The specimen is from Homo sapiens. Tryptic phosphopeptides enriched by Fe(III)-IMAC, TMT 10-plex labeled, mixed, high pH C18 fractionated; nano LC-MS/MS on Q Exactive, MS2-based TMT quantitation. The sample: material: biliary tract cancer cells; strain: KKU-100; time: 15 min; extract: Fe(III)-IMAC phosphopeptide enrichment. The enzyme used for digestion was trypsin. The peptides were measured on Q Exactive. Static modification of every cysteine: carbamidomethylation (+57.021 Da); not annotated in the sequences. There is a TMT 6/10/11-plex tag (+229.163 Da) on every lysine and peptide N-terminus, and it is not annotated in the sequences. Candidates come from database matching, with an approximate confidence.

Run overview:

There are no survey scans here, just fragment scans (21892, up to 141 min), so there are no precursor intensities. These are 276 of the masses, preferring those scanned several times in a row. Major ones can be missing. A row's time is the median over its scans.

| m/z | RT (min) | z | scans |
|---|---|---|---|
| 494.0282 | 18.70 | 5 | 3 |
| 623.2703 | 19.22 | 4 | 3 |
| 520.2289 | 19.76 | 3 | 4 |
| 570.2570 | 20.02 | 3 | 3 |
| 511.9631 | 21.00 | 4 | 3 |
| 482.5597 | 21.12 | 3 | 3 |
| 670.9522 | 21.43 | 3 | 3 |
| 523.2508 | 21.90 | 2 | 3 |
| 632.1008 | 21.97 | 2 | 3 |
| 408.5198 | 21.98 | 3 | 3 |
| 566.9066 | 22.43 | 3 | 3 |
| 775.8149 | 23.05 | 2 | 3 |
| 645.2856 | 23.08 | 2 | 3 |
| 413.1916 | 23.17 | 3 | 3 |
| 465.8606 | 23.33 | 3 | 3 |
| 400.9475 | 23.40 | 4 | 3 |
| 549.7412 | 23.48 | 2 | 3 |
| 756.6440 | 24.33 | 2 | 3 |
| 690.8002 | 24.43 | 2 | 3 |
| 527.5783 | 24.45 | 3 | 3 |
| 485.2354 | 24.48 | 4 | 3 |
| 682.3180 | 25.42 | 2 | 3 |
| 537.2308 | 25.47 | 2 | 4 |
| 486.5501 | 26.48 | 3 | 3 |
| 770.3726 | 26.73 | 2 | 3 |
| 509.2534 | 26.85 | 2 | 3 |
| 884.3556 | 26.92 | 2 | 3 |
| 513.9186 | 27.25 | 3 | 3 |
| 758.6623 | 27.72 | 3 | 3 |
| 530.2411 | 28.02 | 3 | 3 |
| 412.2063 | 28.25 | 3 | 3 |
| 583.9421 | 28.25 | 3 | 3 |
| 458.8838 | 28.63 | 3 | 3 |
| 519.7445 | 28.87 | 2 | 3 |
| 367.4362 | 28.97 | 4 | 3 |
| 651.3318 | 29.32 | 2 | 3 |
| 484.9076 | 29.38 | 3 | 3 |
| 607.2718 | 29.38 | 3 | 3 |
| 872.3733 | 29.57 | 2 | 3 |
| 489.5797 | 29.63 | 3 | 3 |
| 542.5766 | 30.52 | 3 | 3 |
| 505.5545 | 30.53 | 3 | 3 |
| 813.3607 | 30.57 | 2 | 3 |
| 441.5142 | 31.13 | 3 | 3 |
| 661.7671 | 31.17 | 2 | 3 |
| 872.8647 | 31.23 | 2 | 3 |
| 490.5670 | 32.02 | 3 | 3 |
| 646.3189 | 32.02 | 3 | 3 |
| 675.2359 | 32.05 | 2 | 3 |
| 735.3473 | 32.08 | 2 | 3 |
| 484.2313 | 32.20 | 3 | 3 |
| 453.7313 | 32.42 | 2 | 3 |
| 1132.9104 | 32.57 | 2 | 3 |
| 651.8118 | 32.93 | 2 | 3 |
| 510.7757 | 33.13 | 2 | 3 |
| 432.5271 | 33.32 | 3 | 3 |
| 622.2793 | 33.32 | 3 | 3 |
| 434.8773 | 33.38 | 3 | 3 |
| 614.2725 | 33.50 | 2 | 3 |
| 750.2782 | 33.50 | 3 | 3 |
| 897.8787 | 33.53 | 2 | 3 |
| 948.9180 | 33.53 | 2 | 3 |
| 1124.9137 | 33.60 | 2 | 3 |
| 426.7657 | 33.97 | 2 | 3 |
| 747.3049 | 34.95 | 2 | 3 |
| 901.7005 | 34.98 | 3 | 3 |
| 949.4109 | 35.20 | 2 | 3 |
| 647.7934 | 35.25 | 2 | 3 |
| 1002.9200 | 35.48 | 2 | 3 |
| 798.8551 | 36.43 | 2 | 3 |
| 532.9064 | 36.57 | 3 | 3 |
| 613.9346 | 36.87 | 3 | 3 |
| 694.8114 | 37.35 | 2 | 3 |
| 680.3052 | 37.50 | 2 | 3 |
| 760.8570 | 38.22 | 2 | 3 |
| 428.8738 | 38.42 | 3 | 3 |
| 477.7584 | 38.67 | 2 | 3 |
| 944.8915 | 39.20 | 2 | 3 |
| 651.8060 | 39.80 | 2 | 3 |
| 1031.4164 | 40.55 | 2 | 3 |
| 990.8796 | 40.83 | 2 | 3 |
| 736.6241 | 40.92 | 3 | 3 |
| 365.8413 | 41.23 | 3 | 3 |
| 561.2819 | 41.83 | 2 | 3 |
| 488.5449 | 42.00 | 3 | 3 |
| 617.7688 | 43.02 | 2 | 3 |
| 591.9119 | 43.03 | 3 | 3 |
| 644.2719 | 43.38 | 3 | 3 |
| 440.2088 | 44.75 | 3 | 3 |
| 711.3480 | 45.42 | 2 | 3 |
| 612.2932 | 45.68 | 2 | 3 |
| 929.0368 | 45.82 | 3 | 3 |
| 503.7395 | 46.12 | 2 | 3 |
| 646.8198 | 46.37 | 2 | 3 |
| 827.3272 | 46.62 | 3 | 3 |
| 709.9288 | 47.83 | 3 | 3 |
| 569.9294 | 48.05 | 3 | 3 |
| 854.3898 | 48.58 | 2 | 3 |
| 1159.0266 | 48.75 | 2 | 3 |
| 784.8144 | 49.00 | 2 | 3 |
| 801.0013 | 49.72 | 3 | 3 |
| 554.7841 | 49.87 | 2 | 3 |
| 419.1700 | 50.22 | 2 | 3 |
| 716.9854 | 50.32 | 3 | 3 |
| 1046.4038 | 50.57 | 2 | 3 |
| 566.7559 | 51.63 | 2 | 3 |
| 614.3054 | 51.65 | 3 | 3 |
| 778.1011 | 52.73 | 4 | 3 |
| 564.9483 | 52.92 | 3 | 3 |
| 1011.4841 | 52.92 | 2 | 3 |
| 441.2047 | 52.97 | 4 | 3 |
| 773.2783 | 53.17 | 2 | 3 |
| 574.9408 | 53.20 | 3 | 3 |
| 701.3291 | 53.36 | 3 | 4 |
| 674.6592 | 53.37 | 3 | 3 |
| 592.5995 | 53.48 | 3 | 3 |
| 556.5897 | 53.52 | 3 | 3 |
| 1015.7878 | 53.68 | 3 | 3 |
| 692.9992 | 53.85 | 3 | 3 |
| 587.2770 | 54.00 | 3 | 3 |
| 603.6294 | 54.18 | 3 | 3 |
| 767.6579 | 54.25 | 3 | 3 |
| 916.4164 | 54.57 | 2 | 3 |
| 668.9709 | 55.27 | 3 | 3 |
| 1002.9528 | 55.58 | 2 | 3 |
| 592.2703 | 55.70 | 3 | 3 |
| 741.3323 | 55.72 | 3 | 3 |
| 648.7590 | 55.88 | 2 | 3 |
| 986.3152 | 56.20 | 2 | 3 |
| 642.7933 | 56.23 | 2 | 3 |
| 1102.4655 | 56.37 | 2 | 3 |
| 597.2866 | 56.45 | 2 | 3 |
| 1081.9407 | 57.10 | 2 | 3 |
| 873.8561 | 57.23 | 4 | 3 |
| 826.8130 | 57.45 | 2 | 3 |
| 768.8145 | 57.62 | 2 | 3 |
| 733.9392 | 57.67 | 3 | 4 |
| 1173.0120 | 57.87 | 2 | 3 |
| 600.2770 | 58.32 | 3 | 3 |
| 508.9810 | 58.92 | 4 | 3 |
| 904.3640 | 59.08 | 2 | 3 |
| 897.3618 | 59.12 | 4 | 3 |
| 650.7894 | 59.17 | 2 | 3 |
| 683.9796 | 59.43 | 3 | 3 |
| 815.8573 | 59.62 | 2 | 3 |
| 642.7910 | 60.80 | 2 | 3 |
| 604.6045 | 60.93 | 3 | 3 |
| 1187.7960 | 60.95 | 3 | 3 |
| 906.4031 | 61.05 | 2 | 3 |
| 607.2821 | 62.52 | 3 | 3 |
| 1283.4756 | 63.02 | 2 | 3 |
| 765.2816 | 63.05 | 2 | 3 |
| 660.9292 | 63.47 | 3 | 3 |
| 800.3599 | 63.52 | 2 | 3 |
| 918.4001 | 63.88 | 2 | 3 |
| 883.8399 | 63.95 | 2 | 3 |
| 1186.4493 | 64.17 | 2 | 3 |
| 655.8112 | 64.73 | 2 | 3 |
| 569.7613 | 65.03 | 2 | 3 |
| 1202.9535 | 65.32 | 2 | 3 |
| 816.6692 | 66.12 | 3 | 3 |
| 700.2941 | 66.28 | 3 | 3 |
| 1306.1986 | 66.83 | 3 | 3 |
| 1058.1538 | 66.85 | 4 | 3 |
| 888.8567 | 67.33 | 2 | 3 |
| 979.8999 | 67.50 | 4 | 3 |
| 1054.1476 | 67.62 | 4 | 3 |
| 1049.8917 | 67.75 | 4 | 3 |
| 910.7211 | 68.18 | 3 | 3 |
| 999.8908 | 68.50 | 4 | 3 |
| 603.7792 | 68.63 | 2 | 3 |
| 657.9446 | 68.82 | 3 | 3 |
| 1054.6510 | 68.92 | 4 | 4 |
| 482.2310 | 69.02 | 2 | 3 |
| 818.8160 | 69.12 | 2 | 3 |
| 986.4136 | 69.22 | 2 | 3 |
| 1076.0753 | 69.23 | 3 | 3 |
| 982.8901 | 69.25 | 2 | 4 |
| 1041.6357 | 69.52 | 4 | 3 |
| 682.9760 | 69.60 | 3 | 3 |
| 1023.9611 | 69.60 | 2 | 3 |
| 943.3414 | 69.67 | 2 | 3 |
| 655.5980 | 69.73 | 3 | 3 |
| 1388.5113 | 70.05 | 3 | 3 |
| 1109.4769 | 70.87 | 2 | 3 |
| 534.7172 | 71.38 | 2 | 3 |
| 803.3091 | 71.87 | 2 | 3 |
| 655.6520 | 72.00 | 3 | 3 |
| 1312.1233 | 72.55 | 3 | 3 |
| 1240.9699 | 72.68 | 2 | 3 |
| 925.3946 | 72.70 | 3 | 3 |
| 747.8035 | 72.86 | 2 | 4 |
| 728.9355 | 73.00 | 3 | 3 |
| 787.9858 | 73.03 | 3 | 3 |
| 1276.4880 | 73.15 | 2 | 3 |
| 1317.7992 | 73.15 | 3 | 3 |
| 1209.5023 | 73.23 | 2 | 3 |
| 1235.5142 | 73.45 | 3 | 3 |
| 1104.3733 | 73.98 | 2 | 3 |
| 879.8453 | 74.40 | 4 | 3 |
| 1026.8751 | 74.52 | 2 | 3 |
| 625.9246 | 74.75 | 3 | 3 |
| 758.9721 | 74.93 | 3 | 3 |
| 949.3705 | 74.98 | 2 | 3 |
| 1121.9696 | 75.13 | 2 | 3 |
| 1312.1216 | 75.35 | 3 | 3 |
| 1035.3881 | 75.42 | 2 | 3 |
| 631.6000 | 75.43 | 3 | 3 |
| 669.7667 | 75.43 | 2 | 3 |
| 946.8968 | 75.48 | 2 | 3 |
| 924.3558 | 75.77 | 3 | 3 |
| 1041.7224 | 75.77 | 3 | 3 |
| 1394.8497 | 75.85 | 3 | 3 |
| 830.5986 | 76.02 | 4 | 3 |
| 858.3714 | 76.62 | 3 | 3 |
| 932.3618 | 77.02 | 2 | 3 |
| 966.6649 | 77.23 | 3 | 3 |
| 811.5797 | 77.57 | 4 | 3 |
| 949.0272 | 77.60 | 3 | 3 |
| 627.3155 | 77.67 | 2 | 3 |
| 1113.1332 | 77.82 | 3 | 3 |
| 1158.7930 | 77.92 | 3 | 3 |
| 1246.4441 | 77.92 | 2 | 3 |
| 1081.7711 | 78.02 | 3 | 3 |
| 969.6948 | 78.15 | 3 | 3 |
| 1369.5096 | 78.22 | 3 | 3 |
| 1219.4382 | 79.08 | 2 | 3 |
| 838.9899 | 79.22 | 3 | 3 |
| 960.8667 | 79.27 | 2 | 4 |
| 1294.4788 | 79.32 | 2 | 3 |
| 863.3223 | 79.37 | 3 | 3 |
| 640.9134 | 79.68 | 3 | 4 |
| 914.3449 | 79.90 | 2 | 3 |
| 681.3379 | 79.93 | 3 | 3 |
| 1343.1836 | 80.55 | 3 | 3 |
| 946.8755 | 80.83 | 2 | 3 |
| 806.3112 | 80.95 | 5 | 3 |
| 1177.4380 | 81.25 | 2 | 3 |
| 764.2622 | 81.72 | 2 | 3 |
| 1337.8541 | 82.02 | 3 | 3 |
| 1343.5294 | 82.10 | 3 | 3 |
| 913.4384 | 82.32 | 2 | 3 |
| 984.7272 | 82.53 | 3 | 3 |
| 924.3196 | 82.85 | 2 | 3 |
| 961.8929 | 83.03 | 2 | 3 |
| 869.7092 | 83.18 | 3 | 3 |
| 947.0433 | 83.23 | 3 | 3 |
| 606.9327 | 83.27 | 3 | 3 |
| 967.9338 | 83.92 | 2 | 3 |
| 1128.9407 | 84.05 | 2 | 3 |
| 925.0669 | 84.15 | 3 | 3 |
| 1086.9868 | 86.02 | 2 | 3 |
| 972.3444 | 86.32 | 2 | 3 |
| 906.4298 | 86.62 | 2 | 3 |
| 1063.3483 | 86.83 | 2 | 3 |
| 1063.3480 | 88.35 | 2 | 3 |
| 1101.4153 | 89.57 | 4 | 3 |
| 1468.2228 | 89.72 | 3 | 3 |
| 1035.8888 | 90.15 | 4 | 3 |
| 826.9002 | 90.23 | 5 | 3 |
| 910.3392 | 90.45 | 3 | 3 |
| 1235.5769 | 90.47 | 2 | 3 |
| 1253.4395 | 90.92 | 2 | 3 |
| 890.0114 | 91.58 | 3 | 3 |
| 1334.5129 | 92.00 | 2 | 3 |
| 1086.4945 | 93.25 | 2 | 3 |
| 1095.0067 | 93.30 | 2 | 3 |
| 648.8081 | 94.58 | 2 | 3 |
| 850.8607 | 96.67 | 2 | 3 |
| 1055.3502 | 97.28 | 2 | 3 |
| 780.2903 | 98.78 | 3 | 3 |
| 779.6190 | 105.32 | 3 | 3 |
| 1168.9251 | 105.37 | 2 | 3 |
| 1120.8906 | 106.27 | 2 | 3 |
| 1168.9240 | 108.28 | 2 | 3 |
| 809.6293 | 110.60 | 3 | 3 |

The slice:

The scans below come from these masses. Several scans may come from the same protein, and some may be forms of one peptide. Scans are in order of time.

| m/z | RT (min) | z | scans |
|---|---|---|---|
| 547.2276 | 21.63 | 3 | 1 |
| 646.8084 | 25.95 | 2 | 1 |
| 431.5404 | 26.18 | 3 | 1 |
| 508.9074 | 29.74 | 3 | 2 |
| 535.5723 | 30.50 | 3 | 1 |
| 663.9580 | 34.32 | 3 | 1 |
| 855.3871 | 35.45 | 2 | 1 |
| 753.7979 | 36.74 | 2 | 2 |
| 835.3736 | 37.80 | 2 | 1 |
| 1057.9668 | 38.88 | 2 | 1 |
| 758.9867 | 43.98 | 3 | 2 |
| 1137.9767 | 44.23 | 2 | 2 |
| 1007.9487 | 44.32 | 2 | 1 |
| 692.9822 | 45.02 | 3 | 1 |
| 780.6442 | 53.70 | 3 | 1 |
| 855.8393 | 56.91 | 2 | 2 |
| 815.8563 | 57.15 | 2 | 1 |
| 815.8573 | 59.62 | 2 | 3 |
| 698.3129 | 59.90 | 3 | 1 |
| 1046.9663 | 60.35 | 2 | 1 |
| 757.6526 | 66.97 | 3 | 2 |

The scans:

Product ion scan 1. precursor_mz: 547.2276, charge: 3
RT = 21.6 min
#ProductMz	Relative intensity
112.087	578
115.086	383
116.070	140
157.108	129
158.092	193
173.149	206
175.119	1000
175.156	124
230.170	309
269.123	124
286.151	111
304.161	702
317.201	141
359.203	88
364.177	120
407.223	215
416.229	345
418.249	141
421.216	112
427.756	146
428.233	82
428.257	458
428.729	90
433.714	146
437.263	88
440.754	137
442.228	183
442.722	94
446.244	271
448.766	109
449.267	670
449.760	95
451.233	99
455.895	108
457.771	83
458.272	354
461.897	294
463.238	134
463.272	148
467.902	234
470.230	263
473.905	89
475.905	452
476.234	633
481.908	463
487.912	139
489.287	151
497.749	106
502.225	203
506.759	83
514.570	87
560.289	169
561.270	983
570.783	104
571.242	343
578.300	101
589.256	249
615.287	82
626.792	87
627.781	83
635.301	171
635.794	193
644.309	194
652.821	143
Matches:
1) SEDRRS[Phospho]S[Phospho]EER	0.99
Protein: Putative RNA-binding protein Luc7-like 2 (LUC7L2, Q9Y383)
Explained peaks: 112.087 is imm. R-NH3, 157.108 is y1-H2O+, 158.092 is y1-NH3+, 175.119 is y1+, 230.170 is tag ion, 286.151 is y2-H2O+, 304.161 is y2+, 317.201 is b1+, 418.249 is a2+, 428.233 is b2-H2O+, 428.729 is b5-NH3++, 446.244 is b2+, 502.225 is y4-H3PO4+, 514.570 is prec-H3PO4+++, 561.270 is b3+

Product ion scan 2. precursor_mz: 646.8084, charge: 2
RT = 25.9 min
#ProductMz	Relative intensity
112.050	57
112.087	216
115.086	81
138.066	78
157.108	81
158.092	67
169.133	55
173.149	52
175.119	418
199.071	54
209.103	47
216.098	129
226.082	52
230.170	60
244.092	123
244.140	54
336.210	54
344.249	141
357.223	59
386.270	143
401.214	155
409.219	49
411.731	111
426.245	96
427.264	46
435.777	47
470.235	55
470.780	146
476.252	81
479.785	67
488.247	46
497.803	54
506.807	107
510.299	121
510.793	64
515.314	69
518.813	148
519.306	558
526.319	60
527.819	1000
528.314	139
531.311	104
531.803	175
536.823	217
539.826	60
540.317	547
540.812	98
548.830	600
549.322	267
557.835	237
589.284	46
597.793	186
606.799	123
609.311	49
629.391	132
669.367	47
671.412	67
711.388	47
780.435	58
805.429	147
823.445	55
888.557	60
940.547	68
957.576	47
Matches:
1) RERS[Phospho]LS[Phospho]R	0.90
Protein: Serine/arginine-rich splicing factor 3 (SRSF3, P84103)
Explained peaks: 112.087 is imm. R-NH3, 157.108 is y1-H2O+, 158.092 is y1-NH3+, 175.119 is y1+, 230.170 is tag ion, 244.140 is y2-H3PO4+, 357.223 is y3-H3PO4+, 386.270 is b1+, 427.264 is b5-H3PO4++, 476.252 is b5++, 515.314 is b2+, 671.412 is b3+

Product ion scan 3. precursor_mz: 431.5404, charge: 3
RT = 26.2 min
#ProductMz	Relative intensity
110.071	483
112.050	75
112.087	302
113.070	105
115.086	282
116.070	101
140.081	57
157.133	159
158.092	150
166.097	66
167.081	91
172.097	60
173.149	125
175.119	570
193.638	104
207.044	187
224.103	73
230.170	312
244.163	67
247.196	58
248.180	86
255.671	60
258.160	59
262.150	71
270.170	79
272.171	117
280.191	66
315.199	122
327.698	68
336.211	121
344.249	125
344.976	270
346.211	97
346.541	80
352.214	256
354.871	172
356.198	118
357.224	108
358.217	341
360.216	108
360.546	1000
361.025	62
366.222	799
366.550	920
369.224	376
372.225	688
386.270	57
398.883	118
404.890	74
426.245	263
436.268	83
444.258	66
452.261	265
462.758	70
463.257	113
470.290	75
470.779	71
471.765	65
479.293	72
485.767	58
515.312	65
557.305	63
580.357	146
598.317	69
Same neutral mass as scan 2, in a different charge state and at about the same time. The peaks in common include scan 2's b1+, b2+ and y1+.
Matches:
1) RERS[Phospho]LS[Phospho]R	0.90
Protein: Serine/arginine-rich splicing factor 3 (SRSF3, P84103)
Explained peaks: 112.087 is imm. R-NH3, 158.092 is y1-NH3+, 175.119 is y1+, 193.638 is b1++, 230.170 is tag ion, 258.160 is b2++, 327.698 is b3-NH3++, 336.211 is b3++, 357.224 is y3-H3PO4+, 386.270 is b1+, 398.883 is prec-H3PO4+++, 515.312 is b2+

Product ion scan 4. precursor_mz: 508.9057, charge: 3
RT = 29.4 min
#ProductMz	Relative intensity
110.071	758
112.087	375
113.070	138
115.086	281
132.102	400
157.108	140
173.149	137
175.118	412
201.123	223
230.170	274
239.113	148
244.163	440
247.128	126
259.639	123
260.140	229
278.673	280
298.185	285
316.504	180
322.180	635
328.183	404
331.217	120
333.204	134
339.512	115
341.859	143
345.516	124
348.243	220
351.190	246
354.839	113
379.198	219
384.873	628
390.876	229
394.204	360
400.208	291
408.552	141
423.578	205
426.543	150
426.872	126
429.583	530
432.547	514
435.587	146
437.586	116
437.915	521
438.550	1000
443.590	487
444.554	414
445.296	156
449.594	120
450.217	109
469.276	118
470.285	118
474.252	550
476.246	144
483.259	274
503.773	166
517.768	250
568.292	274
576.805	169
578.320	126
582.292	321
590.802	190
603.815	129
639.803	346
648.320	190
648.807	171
Matches:
1) TRSHRDS[Phospho]EDI	0.60
2) TRS[Phospho]HRDSEDI	0.30
Protein: Proliferation marker protein Ki-67 (MKI67, P46013)
Explained peaks (best match): 110.071 is imm. H, 112.087 is imm. R-NH3, 132.102 is y1+, 230.170 is tag ion, 244.163 is b2++, 247.128 is y2+, 278.673 is b3-H2O++, 331.217 is b1+, 476.246 is prec-H3PO4+++, 483.259 is b6-NH3++, 590.802 is b8-H3PO4++, 648.320 is b9-H3PO4++

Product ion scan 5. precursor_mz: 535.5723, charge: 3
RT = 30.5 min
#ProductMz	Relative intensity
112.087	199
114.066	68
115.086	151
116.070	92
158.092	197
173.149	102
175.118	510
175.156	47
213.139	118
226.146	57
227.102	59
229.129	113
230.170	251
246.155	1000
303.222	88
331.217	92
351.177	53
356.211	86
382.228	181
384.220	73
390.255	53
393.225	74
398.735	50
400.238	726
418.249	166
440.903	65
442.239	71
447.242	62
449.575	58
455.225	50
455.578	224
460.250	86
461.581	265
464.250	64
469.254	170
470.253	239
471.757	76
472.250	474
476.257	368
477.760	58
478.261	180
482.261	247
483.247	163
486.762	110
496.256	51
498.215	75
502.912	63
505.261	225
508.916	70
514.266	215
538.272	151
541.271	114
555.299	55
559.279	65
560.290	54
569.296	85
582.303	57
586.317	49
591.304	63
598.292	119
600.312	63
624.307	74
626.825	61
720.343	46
Matches:
1) TS[Phospho]PGGRTS[Phospho]PEAR	0.75
2) TS[Phospho]PGGRT[Phospho]SPEAR	0.20
Protein: Protein bicaudal D homolog 2 (BICD2, Q8TD16)
Explained peaks (best match): 112.087 is imm. R-NH3, 158.092 is y1-NH3+, 175.118 is y1+, 227.102 is int(PE), 229.129 is y2-NH3+, 230.170 is tag ion, 246.155 is y2+, 303.222 is a1+, 331.217 is b1+, 384.220 is b6-H3PO4++, 400.238 is b2-H3PO4+, 455.225 is y4-NH3+, 472.250 is y4+, 498.215 is b2+, 502.912 is prec-H3PO4+++, 505.261 is y10-H3PO4++, 541.271 is y5-H3PO4+

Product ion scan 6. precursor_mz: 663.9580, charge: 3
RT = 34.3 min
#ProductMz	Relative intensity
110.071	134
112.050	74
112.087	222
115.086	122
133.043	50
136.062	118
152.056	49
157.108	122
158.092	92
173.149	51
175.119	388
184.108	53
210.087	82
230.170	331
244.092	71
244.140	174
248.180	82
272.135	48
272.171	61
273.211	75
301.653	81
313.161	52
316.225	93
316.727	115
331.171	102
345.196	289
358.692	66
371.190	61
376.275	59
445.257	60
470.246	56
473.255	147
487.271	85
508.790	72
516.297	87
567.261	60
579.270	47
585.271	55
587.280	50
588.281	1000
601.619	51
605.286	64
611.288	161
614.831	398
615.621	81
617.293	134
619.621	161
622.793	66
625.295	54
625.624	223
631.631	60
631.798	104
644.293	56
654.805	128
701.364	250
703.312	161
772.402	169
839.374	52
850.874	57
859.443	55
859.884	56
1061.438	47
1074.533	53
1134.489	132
Matches:
1) DQDLASCDRDRSS[Phospho]R	0.70
2) DQDLASCDRDRS[Phospho]SR	0.25
Protein: Putative RNA-binding protein Luc7-like 2 (LUC7L2, Q9Y383)
Explained peaks (best match): 112.087 is imm. R-NH3, 133.043 is imm. C(cam), 157.108 is y1-H2O+, 158.092 is y1-NH3+, 175.119 is y1+, 230.170 is tag ion, 244.092 is int(QD), 244.140 is y2-H3PO4+, 272.135 is int(DR), 301.653 is y5-H3PO4++, 331.171 is y3-H3PO4+, 345.196 is b1+, 445.257 is a2+, 473.255 is b2+, 487.271 is y4-H3PO4+, 588.281 is b3+, 701.364 is b4+, 703.312 is b10++, 772.402 is b5+, 1134.489 is b8+

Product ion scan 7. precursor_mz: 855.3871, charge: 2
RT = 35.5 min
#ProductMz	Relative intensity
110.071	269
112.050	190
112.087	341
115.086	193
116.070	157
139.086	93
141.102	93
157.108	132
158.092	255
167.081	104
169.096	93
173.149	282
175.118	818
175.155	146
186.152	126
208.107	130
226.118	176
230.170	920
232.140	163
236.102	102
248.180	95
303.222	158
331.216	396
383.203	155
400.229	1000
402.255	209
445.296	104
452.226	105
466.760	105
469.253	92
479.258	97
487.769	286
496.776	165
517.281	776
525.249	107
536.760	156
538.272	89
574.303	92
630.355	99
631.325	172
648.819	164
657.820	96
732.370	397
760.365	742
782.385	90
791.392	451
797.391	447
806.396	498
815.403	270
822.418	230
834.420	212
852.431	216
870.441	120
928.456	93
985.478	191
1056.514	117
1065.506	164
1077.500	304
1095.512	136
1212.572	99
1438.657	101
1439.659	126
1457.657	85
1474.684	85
Matches:
1) TADGGEPAGASS[Phospho]PAGR	0.98
Protein: Isoform 5 of Regulator of G-protein signaling 20 (RGS20, O76081-6)
Explained peaks: 112.087 is imm. R-NH3, 141.102 is int(PA-CO), 157.108 is y1-H2O+, 158.092 is y1-NH3+, 169.096 is int(PA), 175.118 is y1+, 226.118 is int(PAG), 230.170 is tag ion, 232.140 is y2+, 303.222 is a1+, 331.216 is b1+, 383.203 is y4-NH3+, 400.229 is y4+, 402.255 is b2+, 469.253 is y5-H3PO4+, 517.281 is b3+, 574.303 is b4+, 631.325 is b5+, 732.370 is a6+, 760.365 is b6+, 806.396 is prec-H3PO4++, 852.431 is y10-H3PO4+, 928.456 is b8+, 985.478 is b9+, 1056.514 is b10+, 1095.512 is y13-H3PO4+, 1212.572 is b12-H3PO4+

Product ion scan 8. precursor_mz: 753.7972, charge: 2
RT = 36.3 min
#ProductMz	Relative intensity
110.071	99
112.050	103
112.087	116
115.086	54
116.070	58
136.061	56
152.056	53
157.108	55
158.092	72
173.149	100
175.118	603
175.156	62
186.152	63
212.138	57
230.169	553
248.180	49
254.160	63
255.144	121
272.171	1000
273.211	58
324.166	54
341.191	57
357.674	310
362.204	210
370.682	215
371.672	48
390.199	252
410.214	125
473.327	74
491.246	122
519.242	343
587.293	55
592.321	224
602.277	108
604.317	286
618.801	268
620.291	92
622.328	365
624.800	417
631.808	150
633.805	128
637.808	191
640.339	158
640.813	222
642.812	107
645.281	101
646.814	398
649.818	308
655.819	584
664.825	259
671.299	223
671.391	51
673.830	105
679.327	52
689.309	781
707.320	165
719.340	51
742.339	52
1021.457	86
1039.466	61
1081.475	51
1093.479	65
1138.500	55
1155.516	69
Matches:
1) CETS[Phospho]PPSS[Phospho]PR	0.90
Protein: Liprin-alpha-1 (PPFIA1, Q13136) (or a close relative)
Explained peaks: 112.087 is imm. R-NH3, 157.108 is y1-H2O+, 158.092 is y1-NH3+, 175.118 is y1+, 230.169 is tag ion, 254.160 is y2-H2O+, 255.144 is y2-NH3+, 272.171 is y2+, 341.191 is y3-H3PO4+, 362.204 is a1+, 390.199 is b1+, 491.246 is a2+, 519.242 is b2+, 602.277 is b3-H2O+, 620.291 is b3+, 622.328 is y6-H3PO4+, 689.309 is b4-H3PO4+

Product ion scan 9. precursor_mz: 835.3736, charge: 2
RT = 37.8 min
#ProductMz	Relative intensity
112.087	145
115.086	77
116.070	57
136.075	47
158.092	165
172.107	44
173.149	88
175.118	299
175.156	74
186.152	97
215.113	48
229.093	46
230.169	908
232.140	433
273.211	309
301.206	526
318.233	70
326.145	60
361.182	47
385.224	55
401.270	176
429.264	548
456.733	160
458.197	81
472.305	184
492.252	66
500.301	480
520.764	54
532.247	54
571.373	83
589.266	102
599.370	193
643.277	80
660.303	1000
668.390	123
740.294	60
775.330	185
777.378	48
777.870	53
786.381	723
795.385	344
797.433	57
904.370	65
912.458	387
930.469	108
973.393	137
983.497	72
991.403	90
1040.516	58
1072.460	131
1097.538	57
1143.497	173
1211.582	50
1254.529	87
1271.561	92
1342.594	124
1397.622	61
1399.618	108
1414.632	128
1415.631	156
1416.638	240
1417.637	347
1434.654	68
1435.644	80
Matches:
1) AQAVS[Phospho]EDAGGNEGR	0.99
Protein: Eukaryotic translation initiation factor 3 subunit B (EIF3B, P55884)
Explained peaks: 112.087 is imm. R-NH3, 158.092 is y1-NH3+, 175.118 is y1+, 215.113 is y2-NH3+, 229.093 is int(GGN), 230.169 is tag ion, 232.140 is y2+, 273.211 is a1+, 301.206 is b1+, 361.182 is y3+, 401.270 is a2+, 429.264 is b2+, 458.197 is y4-NH3+, 472.305 is a3+, 500.301 is b3+, 532.247 is y5+, 571.373 is a4+, 589.266 is y6+, 599.370 is b4+, 643.277 is y7-NH3+, 660.303 is y7+, 668.390 is b5-H3PO4+, 775.330 is y8+, 786.381 is prec-H3PO4++, 797.433 is b6-H3PO4+, 904.370 is y9+, 912.458 is b7-H3PO4+, 973.393 is y10-H3PO4+, 983.497 is b8-H3PO4+, 1040.516 is b9-H3PO4+, 1072.460 is y11-H3PO4+, 1097.538 is b10-H3PO4+, 1143.497 is y12-H3PO4+, 1211.582 is b11-H3PO4+, 1271.561 is y13-H3PO4+

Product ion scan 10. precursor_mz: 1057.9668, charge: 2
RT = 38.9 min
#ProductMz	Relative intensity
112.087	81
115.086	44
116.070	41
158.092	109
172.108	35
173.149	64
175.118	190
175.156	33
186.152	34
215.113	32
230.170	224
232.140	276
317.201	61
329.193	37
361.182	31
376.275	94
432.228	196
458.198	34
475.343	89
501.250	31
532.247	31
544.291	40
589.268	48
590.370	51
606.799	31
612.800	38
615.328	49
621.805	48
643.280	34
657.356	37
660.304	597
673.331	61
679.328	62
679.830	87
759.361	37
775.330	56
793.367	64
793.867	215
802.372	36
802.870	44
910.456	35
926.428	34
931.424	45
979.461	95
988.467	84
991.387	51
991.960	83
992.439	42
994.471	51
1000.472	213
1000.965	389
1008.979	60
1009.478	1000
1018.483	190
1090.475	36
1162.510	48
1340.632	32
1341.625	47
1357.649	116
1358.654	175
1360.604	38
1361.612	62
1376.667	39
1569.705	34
Relative to scan 9, this peptide measures about 445.19 Da heavier. Shared peaks include that scan's y1+, y2+, y3+, y5+, y6+, y7+ and y8+.
Matches:
1) SDS[Phospho]RAQAVSEDAGGNEGR	0.99
Protein: Eukaryotic translation initiation factor 3 subunit B (EIF3B, P55884)
Explained peaks: 112.087 is imm. R-NH3, 158.092 is y1-NH3+, 175.118 is y1+, 215.113 is y2-NH3+, 230.170 is tag ion, 232.140 is y2+, 317.201 is b1+, 361.182 is y3+, 432.228 is b2+, 458.198 is y4-NH3+, 501.250 is b3-H3PO4+, 532.247 is y5+, 589.268 is y6+, 643.280 is y7-NH3+, 657.356 is b4-H3PO4+, 660.304 is y7+, 679.328 is b11-H3PO4++, 679.830 is b11-H3PO4++ 13C, 775.330 is y8+, 793.367 is y16-H3PO4++, 1008.979 is prec-H3PO4++, 1090.475 is y11+, 1357.649 is b11-H3PO4+, 1358.654 is b11-H3PO4+ 13C, 1360.604 is y14+, 1361.612 is y14+ 13C

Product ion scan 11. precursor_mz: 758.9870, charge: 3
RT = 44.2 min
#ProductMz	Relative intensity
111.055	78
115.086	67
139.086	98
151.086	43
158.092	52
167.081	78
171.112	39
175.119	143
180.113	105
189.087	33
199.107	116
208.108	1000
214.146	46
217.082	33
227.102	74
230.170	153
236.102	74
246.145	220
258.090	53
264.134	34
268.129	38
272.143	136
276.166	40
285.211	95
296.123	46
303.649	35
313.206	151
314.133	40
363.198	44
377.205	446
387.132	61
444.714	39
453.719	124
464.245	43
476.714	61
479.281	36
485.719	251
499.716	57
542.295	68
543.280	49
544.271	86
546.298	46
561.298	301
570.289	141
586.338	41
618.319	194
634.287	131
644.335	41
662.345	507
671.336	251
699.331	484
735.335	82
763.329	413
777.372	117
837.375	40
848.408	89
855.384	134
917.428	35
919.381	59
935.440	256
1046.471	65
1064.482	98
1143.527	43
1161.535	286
Matches:
1) M[Oxidation]PCESS[Phospho]PPESADTPTSTR	0.85
2) M[Oxidation]PCES[Phospho]SPPESADTPTSTR	0.15
Protein: Proliferation marker protein Ki-67 (MKI67, P46013)
Explained peaks (best match): 158.092 is y1-NH3+, 171.112 is int(TP-CO), 175.119 is y1+, 189.087 is int(TS), 199.107 is int(TP), 217.082 is int(ES), 227.102 is int(PE), 230.170 is tag ion, 258.090 is int(PC), 276.166 is y2+, 296.123 is int(PES-H2O), 314.133 is int(PES), 363.198 is y3+, 377.205 is b1+, 387.132 is int(PCE), 464.245 is y4+, 544.271 is y5-NH3+, 561.298 is y5+, 570.289 is b3-CH4SO+, 634.287 is b3+, 644.335 is y6-H2O+, 662.345 is y6+, 699.331 is b4-CH4SO+, 735.335 is a4+, 763.329 is b4+, 777.372 is y7+, 848.408 is y8+, 917.428 is y9-H2O+, 919.381 is b6-H3PO4+, 935.440 is y9+, 1046.471 is y10-H2O+, 1064.482 is y10+, 1143.527 is y11-H2O+, 1161.535 is y11+

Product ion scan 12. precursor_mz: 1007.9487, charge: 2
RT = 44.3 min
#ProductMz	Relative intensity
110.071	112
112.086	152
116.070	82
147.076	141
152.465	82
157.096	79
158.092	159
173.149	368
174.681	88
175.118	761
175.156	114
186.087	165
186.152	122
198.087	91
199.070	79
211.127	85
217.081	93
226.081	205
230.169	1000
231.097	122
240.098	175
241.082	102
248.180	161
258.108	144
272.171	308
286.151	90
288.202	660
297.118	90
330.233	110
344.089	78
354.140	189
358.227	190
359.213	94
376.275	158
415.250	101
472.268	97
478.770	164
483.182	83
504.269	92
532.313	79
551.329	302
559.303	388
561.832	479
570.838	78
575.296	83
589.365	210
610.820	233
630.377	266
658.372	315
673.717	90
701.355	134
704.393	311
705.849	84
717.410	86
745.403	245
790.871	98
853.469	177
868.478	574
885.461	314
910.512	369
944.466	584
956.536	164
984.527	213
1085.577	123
Matches:
1) GQGSVSAS[Phospho]VTEGQQNEQ	0.75
2) GQGSVSASVT[Phospho]EGQQNEQ	0.15
Protein: Protein SEC13 homolog (SEC13, P55735)
Explained peaks (best match): 147.076 is y1+, 230.169 is tag ion, 258.108 is y2-H2O+, 415.250 is b2+, 472.268 is b3+, 559.303 is b4+, 630.377 is a5+, 658.372 is b5+, 717.410 is a6+, 745.403 is b6+, 885.461 is b8-H3PO4+, 984.527 is b9-H3PO4+, 1085.577 is b10-H3PO4+

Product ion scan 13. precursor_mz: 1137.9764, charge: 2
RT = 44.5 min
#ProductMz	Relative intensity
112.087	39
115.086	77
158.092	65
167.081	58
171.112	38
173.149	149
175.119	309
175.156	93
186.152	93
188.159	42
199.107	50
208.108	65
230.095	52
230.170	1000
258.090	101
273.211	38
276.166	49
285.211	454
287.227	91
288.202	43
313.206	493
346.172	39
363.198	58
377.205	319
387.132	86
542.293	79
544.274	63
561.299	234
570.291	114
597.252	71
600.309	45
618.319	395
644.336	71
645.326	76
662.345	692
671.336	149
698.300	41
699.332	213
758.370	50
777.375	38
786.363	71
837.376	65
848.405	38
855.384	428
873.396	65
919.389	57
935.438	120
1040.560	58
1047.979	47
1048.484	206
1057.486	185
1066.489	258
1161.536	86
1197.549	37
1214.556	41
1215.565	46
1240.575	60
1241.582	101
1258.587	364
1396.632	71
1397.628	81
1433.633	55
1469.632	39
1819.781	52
The same neutral mass as scan 11, in a different charge state and at about the same time. Recurring here: that scan's y2+, y3+, y5+, y6+, y7+, y8+, y9+ and y11+.
Matches:
1) M[Oxidation]PCESS[Phospho]PPESADTPTSTR	0.85
2) M[Oxidation]PCES[Phospho]SPPESADTPTSTR	0.15
Protein: Proliferation marker protein Ki-67 (MKI67, P46013)
Explained peaks (best match): 112.087 is imm. R-NH3, 158.092 is y1-NH3+, 175.119 is y1+, 230.170 is tag ion, 276.166 is y2+, 346.172 is y3-NH3+, 363.198 is y3+, 377.205 is b1+, 387.132 is int(PCE), 544.274 is y5-NH3+, 561.299 is y5+, 570.291 is b3-CH4SO+, 597.252 is int(PPESAD), 644.336 is y6-H2O+, 662.345 is y6+, 699.332 is b4-CH4SO+, 777.375 is y7+, 786.363 is b5-CH4SO+, 848.405 is y8+, 919.389 is b6-H3PO4+, 935.438 is y9+, 1161.536 is y11+, 1240.575 is y12-H2O+, 1258.587 is y12+

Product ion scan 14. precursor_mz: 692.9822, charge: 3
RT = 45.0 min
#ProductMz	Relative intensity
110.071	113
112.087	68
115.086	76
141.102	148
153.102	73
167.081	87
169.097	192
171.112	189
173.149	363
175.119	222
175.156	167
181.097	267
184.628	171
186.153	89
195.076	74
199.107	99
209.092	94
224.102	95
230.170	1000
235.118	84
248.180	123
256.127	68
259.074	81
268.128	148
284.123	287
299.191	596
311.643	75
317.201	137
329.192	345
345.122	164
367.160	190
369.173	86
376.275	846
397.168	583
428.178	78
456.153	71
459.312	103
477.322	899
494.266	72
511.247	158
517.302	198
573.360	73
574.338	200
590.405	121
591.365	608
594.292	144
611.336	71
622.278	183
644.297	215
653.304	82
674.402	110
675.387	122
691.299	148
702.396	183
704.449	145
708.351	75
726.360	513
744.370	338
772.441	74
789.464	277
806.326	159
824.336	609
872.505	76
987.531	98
Matches:
1) S[Phospho]PQSDPADT[Phospho]PTNTK	0.99
Protein: Proliferation marker protein Ki-67 (MKI67, P46013)
Explained peaks: 141.102 is int(PA-CO), 169.097 is int(PA), 171.112 is int(PT-CO), 181.097 is int(PT-H2O), 199.107 is int(PT), 230.170 is tag ion, 284.123 is int(DPA), 369.173 is a1+, 376.275 is y1+, 397.168 is b1+, 428.178 is int(PQSD), 459.312 is y2-H2O+, 477.322 is y2+, 494.266 is y7-H3PO4++, 573.360 is y3-H2O+, 574.338 is y3-NH3+, 591.365 is y3+, 611.336 is b4-H3PO4+, 622.278 is b3+, 674.402 is y4-H2O+, 675.387 is y4-NH3+, 691.299 is b4-H2O+, 726.360 is b5-H3PO4+, 772.441 is y5-NH3+, 789.464 is y5+, 806.326 is b5-H2O+, 824.336 is b5+, 872.505 is y6-H3PO4+, 987.531 is y7-H3PO4+

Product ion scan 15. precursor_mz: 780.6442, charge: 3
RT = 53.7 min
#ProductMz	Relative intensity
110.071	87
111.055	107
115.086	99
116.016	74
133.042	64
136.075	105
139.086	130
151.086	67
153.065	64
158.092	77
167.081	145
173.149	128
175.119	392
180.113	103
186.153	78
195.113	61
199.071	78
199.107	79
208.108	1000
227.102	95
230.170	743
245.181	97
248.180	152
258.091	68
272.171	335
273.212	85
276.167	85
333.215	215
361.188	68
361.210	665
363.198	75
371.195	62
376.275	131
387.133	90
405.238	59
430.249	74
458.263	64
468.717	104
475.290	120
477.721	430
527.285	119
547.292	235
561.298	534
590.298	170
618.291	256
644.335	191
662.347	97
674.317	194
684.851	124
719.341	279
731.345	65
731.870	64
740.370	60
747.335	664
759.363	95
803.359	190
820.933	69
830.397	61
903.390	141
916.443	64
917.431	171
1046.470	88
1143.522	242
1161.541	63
Matches:
1) MPCESS[Phospho]PPESADT[Phospho]PTSTR as its M+1 isotope	0.85
2) MPCES[Phospho]SPPESADT[Phospho]PTSTR as its M+1 isotope	0.10
Protein: Proliferation marker protein Ki-67 (MKI67, P46013)
Explained peaks (best match): 133.042 is imm. C(cam), 158.092 is y1-NH3+, 175.119 is y1+, 230.170 is tag ion, 276.167 is y2+, 333.215 is a1+, 361.210 is b1+, 363.198 is y3+, 387.133 is int(PCE), 458.263 is b2+, 561.298 is y5+, 590.298 is a3+, 618.291 is b3+, 644.335 is y6-H3PO4+, 719.341 is a4+, 747.335 is b4+, 759.363 is y7-H3PO4+, 830.397 is y8-H3PO4+, 903.390 is b6-H3PO4+, 917.431 is y9-H3PO4+, 1046.470 is y10-H3PO4+, 1143.522 is y11-H3PO4+

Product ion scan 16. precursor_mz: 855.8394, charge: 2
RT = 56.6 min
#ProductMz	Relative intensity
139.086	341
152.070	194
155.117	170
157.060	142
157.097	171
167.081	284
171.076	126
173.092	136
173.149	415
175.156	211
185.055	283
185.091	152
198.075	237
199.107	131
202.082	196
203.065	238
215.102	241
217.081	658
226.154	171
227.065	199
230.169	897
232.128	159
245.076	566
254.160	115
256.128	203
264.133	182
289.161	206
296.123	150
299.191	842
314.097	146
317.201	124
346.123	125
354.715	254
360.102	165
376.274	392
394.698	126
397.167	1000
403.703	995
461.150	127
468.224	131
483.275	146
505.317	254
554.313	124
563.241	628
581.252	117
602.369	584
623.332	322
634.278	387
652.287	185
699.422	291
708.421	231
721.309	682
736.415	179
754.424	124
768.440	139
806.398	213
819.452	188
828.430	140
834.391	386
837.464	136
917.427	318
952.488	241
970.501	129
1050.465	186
Matches:
1) S[Phospho]PSAS[Phospho]ITDEDSNV	0.75
2) S[Phospho]PSASITDEDS[Phospho]NV	0.20
Protein: Liprin-beta-1 (PPFIBP1, Q86W92)
Explained peaks (best match): 215.102 is y2-NH3+, 230.169 is tag ion, 232.128 is y2+, 256.128 is int(PSA), 346.123 is int(TDE), 360.102 is int(DED), 397.167 is b1+, 461.150 is int(TDED), 483.275 is b3-H3PO4+, 554.313 is b4-H3PO4+, 581.252 is b3+, 634.278 is b4-H2O+, 652.287 is b4+, 721.309 is b5-H3PO4+, 834.391 is b6-H3PO4+, 1050.465 is b8-H3PO4+

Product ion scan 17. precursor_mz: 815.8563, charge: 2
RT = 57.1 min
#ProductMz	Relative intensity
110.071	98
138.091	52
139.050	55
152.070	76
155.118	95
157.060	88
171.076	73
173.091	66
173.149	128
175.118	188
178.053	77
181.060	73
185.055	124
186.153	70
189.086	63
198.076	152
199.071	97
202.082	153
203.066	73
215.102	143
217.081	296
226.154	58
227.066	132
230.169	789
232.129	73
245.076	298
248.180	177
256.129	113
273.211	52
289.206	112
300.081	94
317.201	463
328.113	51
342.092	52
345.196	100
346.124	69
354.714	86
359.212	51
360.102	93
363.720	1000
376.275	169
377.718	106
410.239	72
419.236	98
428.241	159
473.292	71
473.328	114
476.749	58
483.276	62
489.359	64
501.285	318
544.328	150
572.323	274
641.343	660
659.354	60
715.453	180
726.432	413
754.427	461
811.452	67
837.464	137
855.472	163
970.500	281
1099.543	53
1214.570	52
Matches:
1) SPSAS[Phospho]ITDEDSNV	0.75
2) SPSASIT[Phospho]DEDSNV	0.25
Protein: Liprin-beta-1 (PPFIBP1, Q86W92)
Explained peaks (best match): 215.102 is y2-NH3+, 230.169 is tag ion, 232.129 is y2+, 256.129 is int(PSA), 289.206 is a1+, 317.201 is b1+, 328.113 is int(TDE-H2O), 342.092 is int(DED-H2O), 346.124 is int(TDE), 360.102 is int(DED), 473.292 is a3+, 483.276 is b3-H2O+, 501.285 is b3+, 544.328 is a4+, 572.323 is b4+, 641.343 is b5-H3PO4+, 754.427 is b6-H3PO4+, 855.472 is b7-H3PO4+, 970.500 is b8-H3PO4+, 1099.543 is b9-H3PO4+, 1214.570 is b10-H3PO4+

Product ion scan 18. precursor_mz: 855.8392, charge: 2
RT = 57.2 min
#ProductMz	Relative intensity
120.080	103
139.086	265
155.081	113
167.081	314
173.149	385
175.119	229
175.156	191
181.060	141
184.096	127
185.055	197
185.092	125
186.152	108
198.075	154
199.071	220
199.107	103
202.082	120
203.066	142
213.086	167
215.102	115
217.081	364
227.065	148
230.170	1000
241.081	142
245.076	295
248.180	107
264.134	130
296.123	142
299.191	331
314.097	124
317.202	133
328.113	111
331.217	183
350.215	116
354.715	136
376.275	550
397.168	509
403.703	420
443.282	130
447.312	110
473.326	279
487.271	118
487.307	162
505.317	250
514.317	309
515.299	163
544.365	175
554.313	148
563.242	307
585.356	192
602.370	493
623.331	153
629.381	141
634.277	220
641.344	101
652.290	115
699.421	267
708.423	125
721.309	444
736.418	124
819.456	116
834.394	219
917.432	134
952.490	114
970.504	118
Matches:
1) S[Phospho]PSASITDEDS[Phospho]NV	0.70
2) SPS[Phospho]ASITDEDS[Phospho]NV	0.05
3) S[Phospho]PSAS[Phospho]ITDEDSNV	0.05
4) none of these	0.20
Protein: Liprin-beta-1 (PPFIBP1, Q86W92)
Explained peaks (best match): 215.102 is y2-NH3+, 230.170 is tag ion, 397.168 is b1+, 554.313 is b4-H3PO4+, 563.242 is b3-H2O+, 634.277 is b4-H2O+, 641.344 is b5-H3PO4+, 652.290 is b4+, 721.309 is b5-H2O+, 834.394 is b6-H2O+, 970.504 is b8-H3PO4+

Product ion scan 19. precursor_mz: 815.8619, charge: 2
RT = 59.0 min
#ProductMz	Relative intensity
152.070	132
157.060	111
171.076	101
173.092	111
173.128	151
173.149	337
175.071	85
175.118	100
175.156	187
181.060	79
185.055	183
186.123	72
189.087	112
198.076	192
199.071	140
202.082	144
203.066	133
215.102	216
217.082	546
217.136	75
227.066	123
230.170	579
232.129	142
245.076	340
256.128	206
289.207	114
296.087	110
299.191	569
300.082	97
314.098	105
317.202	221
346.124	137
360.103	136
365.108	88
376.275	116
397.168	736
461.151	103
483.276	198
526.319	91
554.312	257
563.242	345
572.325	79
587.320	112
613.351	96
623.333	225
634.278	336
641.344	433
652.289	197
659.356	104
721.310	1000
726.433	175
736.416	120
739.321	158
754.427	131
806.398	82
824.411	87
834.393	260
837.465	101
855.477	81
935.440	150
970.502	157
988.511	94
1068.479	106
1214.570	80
Matches:
1) S[Phospho]PSASITDEDSNV	0.90
Protein: Liprin-beta-1 (PPFIBP1, Q86W92)
Explained peaks: 175.071 is int(DS-CO), 185.055 is int(DS-H2O), 189.087 is int(TD-CO), 199.071 is int(TD-H2O), 202.082 is int(SN), 203.066 is int(DS), 215.102 is y2-NH3+, 217.082 is int(TD), 227.066 is int(DE-H2O), 230.170 is tag ion, 232.129 is y2+, 245.076 is int(DE), 256.128 is int(PSA), 346.124 is int(TDE), 360.103 is int(DED), 397.168 is b1+, 461.151 is int(TDED), 483.276 is b3-H3PO4+, 554.312 is b4-H3PO4+, 634.278 is b4-H2O+, 641.344 is b5-H3PO4+, 652.289 is b4+, 721.310 is b5-H2O+, 739.321 is b5+, 754.427 is b6-H3PO4+, 834.393 is b6-H2O+, 855.477 is b7-H3PO4+, 935.440 is b7-H2O+, 970.502 is b8-H3PO4+, 1068.479 is b8+, 1214.570 is b10-H3PO4+

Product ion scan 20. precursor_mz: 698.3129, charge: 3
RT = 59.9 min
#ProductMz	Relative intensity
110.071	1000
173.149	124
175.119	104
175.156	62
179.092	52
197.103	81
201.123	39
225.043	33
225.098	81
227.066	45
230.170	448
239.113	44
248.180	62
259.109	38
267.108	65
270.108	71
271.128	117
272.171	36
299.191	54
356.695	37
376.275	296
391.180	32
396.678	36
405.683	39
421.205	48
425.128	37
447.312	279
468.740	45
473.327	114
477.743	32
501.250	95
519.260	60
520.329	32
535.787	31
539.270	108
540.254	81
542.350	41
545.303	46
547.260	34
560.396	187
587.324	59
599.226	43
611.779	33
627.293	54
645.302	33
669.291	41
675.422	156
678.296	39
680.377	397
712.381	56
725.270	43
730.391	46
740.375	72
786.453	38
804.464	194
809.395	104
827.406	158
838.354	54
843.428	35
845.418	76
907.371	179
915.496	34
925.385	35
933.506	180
Matches:
1) S[Phospho]SDGS[Phospho]LSHEEDLAK	0.40
2) S[Phospho]SDGSLS[Phospho]HEEDLAK	0.35
3) SS[Phospho]DGS[Phospho]LSHEEDLAK	0.15
4) SS[Phospho]DGSLS[Phospho]HEEDLAK	0.10
Protein: Liprin-alpha-1 (PPFIA1, Q13136)
Explained peaks (best match): 110.071 is imm. H, 197.103 is int(SH-CO), 201.123 is int(LS), 225.098 is int(SH), 230.170 is tag ion, 239.113 is int(HE-CO), 267.108 is int(HE), 376.275 is y1+, 447.312 is y2+, 501.250 is b3-H3PO4+, 535.787 is y7++, 560.396 is y3+, 599.226 is b3+, 675.422 is y4+, 725.270 is b5-H3PO4+, 786.453 is y5-H2O+, 804.464 is y5+, 838.354 is b6-H3PO4+, 915.496 is y6-H2O+, 925.385 is b7-H3PO4+, 933.506 is y6+

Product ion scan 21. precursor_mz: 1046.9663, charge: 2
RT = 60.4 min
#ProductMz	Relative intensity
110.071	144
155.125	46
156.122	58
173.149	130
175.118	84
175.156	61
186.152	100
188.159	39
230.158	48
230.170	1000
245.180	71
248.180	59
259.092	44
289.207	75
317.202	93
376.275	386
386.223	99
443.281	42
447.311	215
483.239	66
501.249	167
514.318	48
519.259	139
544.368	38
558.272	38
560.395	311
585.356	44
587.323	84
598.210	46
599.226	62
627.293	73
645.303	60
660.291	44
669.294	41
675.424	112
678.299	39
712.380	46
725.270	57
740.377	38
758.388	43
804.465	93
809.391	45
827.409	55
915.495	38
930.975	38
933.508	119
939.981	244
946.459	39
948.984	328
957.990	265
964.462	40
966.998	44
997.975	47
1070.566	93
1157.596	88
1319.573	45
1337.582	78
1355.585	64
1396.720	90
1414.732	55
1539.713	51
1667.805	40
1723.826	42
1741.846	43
Matches:
1) SS[Phospho]DGSLS[Phospho]HEEDLAK	0.80
2) SS[Phospho]DGS[Phospho]LSHEEDLAK	0.15
Protein: Liprin-alpha-1 (PPFIA1, Q13136)
Explained peaks (best match): 110.071 is imm. H, 230.170 is tag ion, 289.207 is a1+, 317.202 is b1+, 376.275 is y1+, 386.223 is b2-H3PO4+, 447.311 is y2+, 501.249 is b3-H3PO4+, 558.272 is b4-H3PO4+, 560.395 is y3+, 599.226 is b3+, 645.303 is b5-H3PO4+, 675.424 is y4+, 725.270 is b5-H2O+, 758.388 is b6-H3PO4+, 804.465 is y5+, 915.495 is y6-H2O+, 933.508 is y6+, 997.975 is prec-H3PO4++, 1070.566 is y7+, 1396.720 is y11-H3PO4+

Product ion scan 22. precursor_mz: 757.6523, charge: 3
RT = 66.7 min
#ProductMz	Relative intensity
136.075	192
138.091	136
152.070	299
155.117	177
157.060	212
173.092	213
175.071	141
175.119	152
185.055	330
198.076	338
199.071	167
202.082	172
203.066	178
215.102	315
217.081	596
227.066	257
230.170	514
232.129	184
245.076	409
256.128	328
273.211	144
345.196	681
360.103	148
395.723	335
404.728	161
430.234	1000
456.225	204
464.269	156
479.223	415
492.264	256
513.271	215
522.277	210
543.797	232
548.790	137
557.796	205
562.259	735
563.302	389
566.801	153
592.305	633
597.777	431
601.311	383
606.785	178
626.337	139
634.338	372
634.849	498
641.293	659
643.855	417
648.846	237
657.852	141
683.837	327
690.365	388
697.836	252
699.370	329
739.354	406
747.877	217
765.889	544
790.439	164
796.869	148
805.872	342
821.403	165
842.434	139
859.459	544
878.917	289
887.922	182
Matches:
1) DFAARS[Phospho]PSASITDEDS[Phospho]NV	0.70
2) DFAARS[Phospho]PS[Phospho]ASITDEDSNV	0.20
3) DFAARS[Phospho]PSAS[Phospho]ITDEDSNV	0.05
Protein: Liprin-beta-1 (PPFIBP1, Q86W92)
Explained peaks (best match): 199.071 is int(TD-H2O), 215.102 is y2-NH3+, 217.081 is int(TD), 227.066 is int(DE-H2O), 230.170 is tag ion, 232.129 is y2+, 245.076 is int(DE), 256.128 is int(PSA), 345.196 is b1+, 360.103 is int(DED), 395.723 is b5++, 430.234 is b6-H3PO4++, 464.269 is a2+, 479.223 is b6++, 492.264 is b2+, 522.277 is b8-H3PO4++, 557.796 is b9-H3PO4++, 562.259 is b8-H2O++, 563.302 is b3+, 597.777 is b9-H2O++, 601.311 is b10-H3PO4++, 606.785 is b9++, 634.338 is b4+, 641.293 is b10-H2O++, 657.852 is b11-H3PO4++, 697.836 is b11-H2O++, 765.889 is b13-H3PO4++, 790.439 is b5+, 805.872 is b13-H2O++, 859.459 is b6-H3PO4+, 887.922 is b15-H3PO4++

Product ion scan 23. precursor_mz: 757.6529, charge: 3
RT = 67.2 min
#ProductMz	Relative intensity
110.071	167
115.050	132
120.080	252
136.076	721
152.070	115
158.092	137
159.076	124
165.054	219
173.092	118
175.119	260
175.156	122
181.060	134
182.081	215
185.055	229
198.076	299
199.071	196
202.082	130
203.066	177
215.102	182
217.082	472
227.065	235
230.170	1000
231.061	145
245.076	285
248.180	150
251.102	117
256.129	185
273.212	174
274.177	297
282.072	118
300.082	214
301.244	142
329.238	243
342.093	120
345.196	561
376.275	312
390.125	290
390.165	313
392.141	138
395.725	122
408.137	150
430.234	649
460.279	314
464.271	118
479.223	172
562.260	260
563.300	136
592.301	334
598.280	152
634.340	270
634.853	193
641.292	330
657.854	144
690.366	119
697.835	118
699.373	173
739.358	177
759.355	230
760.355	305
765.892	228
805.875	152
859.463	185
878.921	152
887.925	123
Matches:
1) DFAARS[Phospho]PS[Phospho]ASITDEDSNV	0.80
2) DFAARS[Phospho]PSAS[Phospho]ITDEDSNV	0.15
Protein: Liprin-beta-1 (PPFIBP1, Q86W92)
Explained peaks (best match): 120.080 is imm. F, 215.102 is y2-NH3+, 230.170 is tag ion, 345.196 is b1+, 395.725 is b5++, 430.234 is b6-H3PO4++, 464.271 is a2+, 479.223 is b6++, 562.260 is b8-H3PO4++, 563.300 is b3+, 634.340 is b4+, 641.292 is b10-H3PO4++, 697.835 is b11-H3PO4++, 805.875 is b13-H3PO4++, 859.463 is b6-H3PO4+

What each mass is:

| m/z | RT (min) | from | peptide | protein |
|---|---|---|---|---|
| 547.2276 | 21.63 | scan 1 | SEDRRS[Phospho]S[Phospho]EER | LUC7L2 |
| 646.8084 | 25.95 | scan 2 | RERS[Phospho]LS[Phospho]R | SRSF3 |
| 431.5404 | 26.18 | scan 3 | RERS[Phospho]LS[Phospho]R | SRSF3 |
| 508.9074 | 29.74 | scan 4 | TRSHRDS[Phospho]EDI (site uncertain) | MKI67 |
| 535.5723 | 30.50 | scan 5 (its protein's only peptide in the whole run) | TS[Phospho]PGGRTS[Phospho]PEAR (site uncertain) | BICD2 (rests on one peptide) |
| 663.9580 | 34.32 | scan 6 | DQDLASCDRDRSS[Phospho]R (site uncertain) | LUC7L2 |
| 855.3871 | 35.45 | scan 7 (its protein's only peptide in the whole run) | TADGGEPAGASS[Phospho]PAGR | RGS20 (rests on one peptide) |
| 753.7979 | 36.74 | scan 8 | CETS[Phospho]PPSS[Phospho]PR | PPFIA1 (or a close relative) |
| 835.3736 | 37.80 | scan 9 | AQAVS[Phospho]EDAGGNEGR | EIF3B |
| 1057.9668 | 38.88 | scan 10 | SDS[Phospho]RAQAVSEDAGGNEGR | EIF3B |
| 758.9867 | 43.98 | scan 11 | M[Oxidation]PCESS[Phospho]PPESADTPTSTR (site uncertain) | MKI67 |
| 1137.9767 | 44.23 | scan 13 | M[Oxidation]PCESS[Phospho]PPESADTPTSTR (site uncertain) | MKI67 |
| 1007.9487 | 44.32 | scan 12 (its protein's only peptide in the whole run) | GQGSVSAS[Phospho]VTEGQQNEQ (site uncertain) | SEC13 (rests on one peptide) |
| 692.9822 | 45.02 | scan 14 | S[Phospho]PQSDPADT[Phospho]PTNTK | MKI67 |
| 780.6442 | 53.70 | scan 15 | MPCESS[Phospho]PPESADT[Phospho]PTSTR as its M+1 isotope (site uncertain) | MKI67 |
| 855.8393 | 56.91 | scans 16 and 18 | S[Phospho]PSAS[Phospho]ITDEDSNV (site uncertain) | PPFIBP1 |
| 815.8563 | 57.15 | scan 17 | SPSAS[Phospho]ITDEDSNV (site uncertain) | PPFIBP1 |
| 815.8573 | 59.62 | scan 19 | S[Phospho]PSASITDEDSNV | PPFIBP1 |
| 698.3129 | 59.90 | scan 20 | S[Phospho]SDGS[Phospho]LSHEEDLAK (site uncertain) | PPFIA1 |
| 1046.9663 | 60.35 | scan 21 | SS[Phospho]DGSLS[Phospho]HEEDLAK (site uncertain) | PPFIA1 |
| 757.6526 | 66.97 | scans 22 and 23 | DFAARS[Phospho]PS[Phospho]ASITDEDSNV (site uncertain) | PPFIBP1 |

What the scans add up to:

- Scans 1 and 6: 2 peptides of Putative RNA-binding protein Luc7-like 2 (LUC7L2, Q9Y383). These scans cover residues 342-355 and 378-387 of its 392 residues.
- Scans 4, 11, 13, 14 and 15: 3 peptides of Proliferation marker protein Ki-67 (MKI67, P46013). These scans cover residues 1371-1388, 1861-1874 and 3247-3256 of its 3256 residues.
- Scans 8, 20 and 21: 2 peptides of Liprin-alpha-1 (PPFIA1, Q13136). These scans cover residues 238-251 and 738-747 of its 1202 residues. 1 of the peptides could also come from a close relative.
- Scans 9 and 10: 2 peptides of Eukaryotic translation initiation factor 3 subunit B (EIF3B, P55884). These scans cover residues 117-134 of its 814 residues.
- Scans 16, 17, 18, 19, 22 and 23: 2 peptides of Liprin-beta-1 (PPFIBP1, Q86W92). These scans cover residues 994-1011 of its 1011 residues.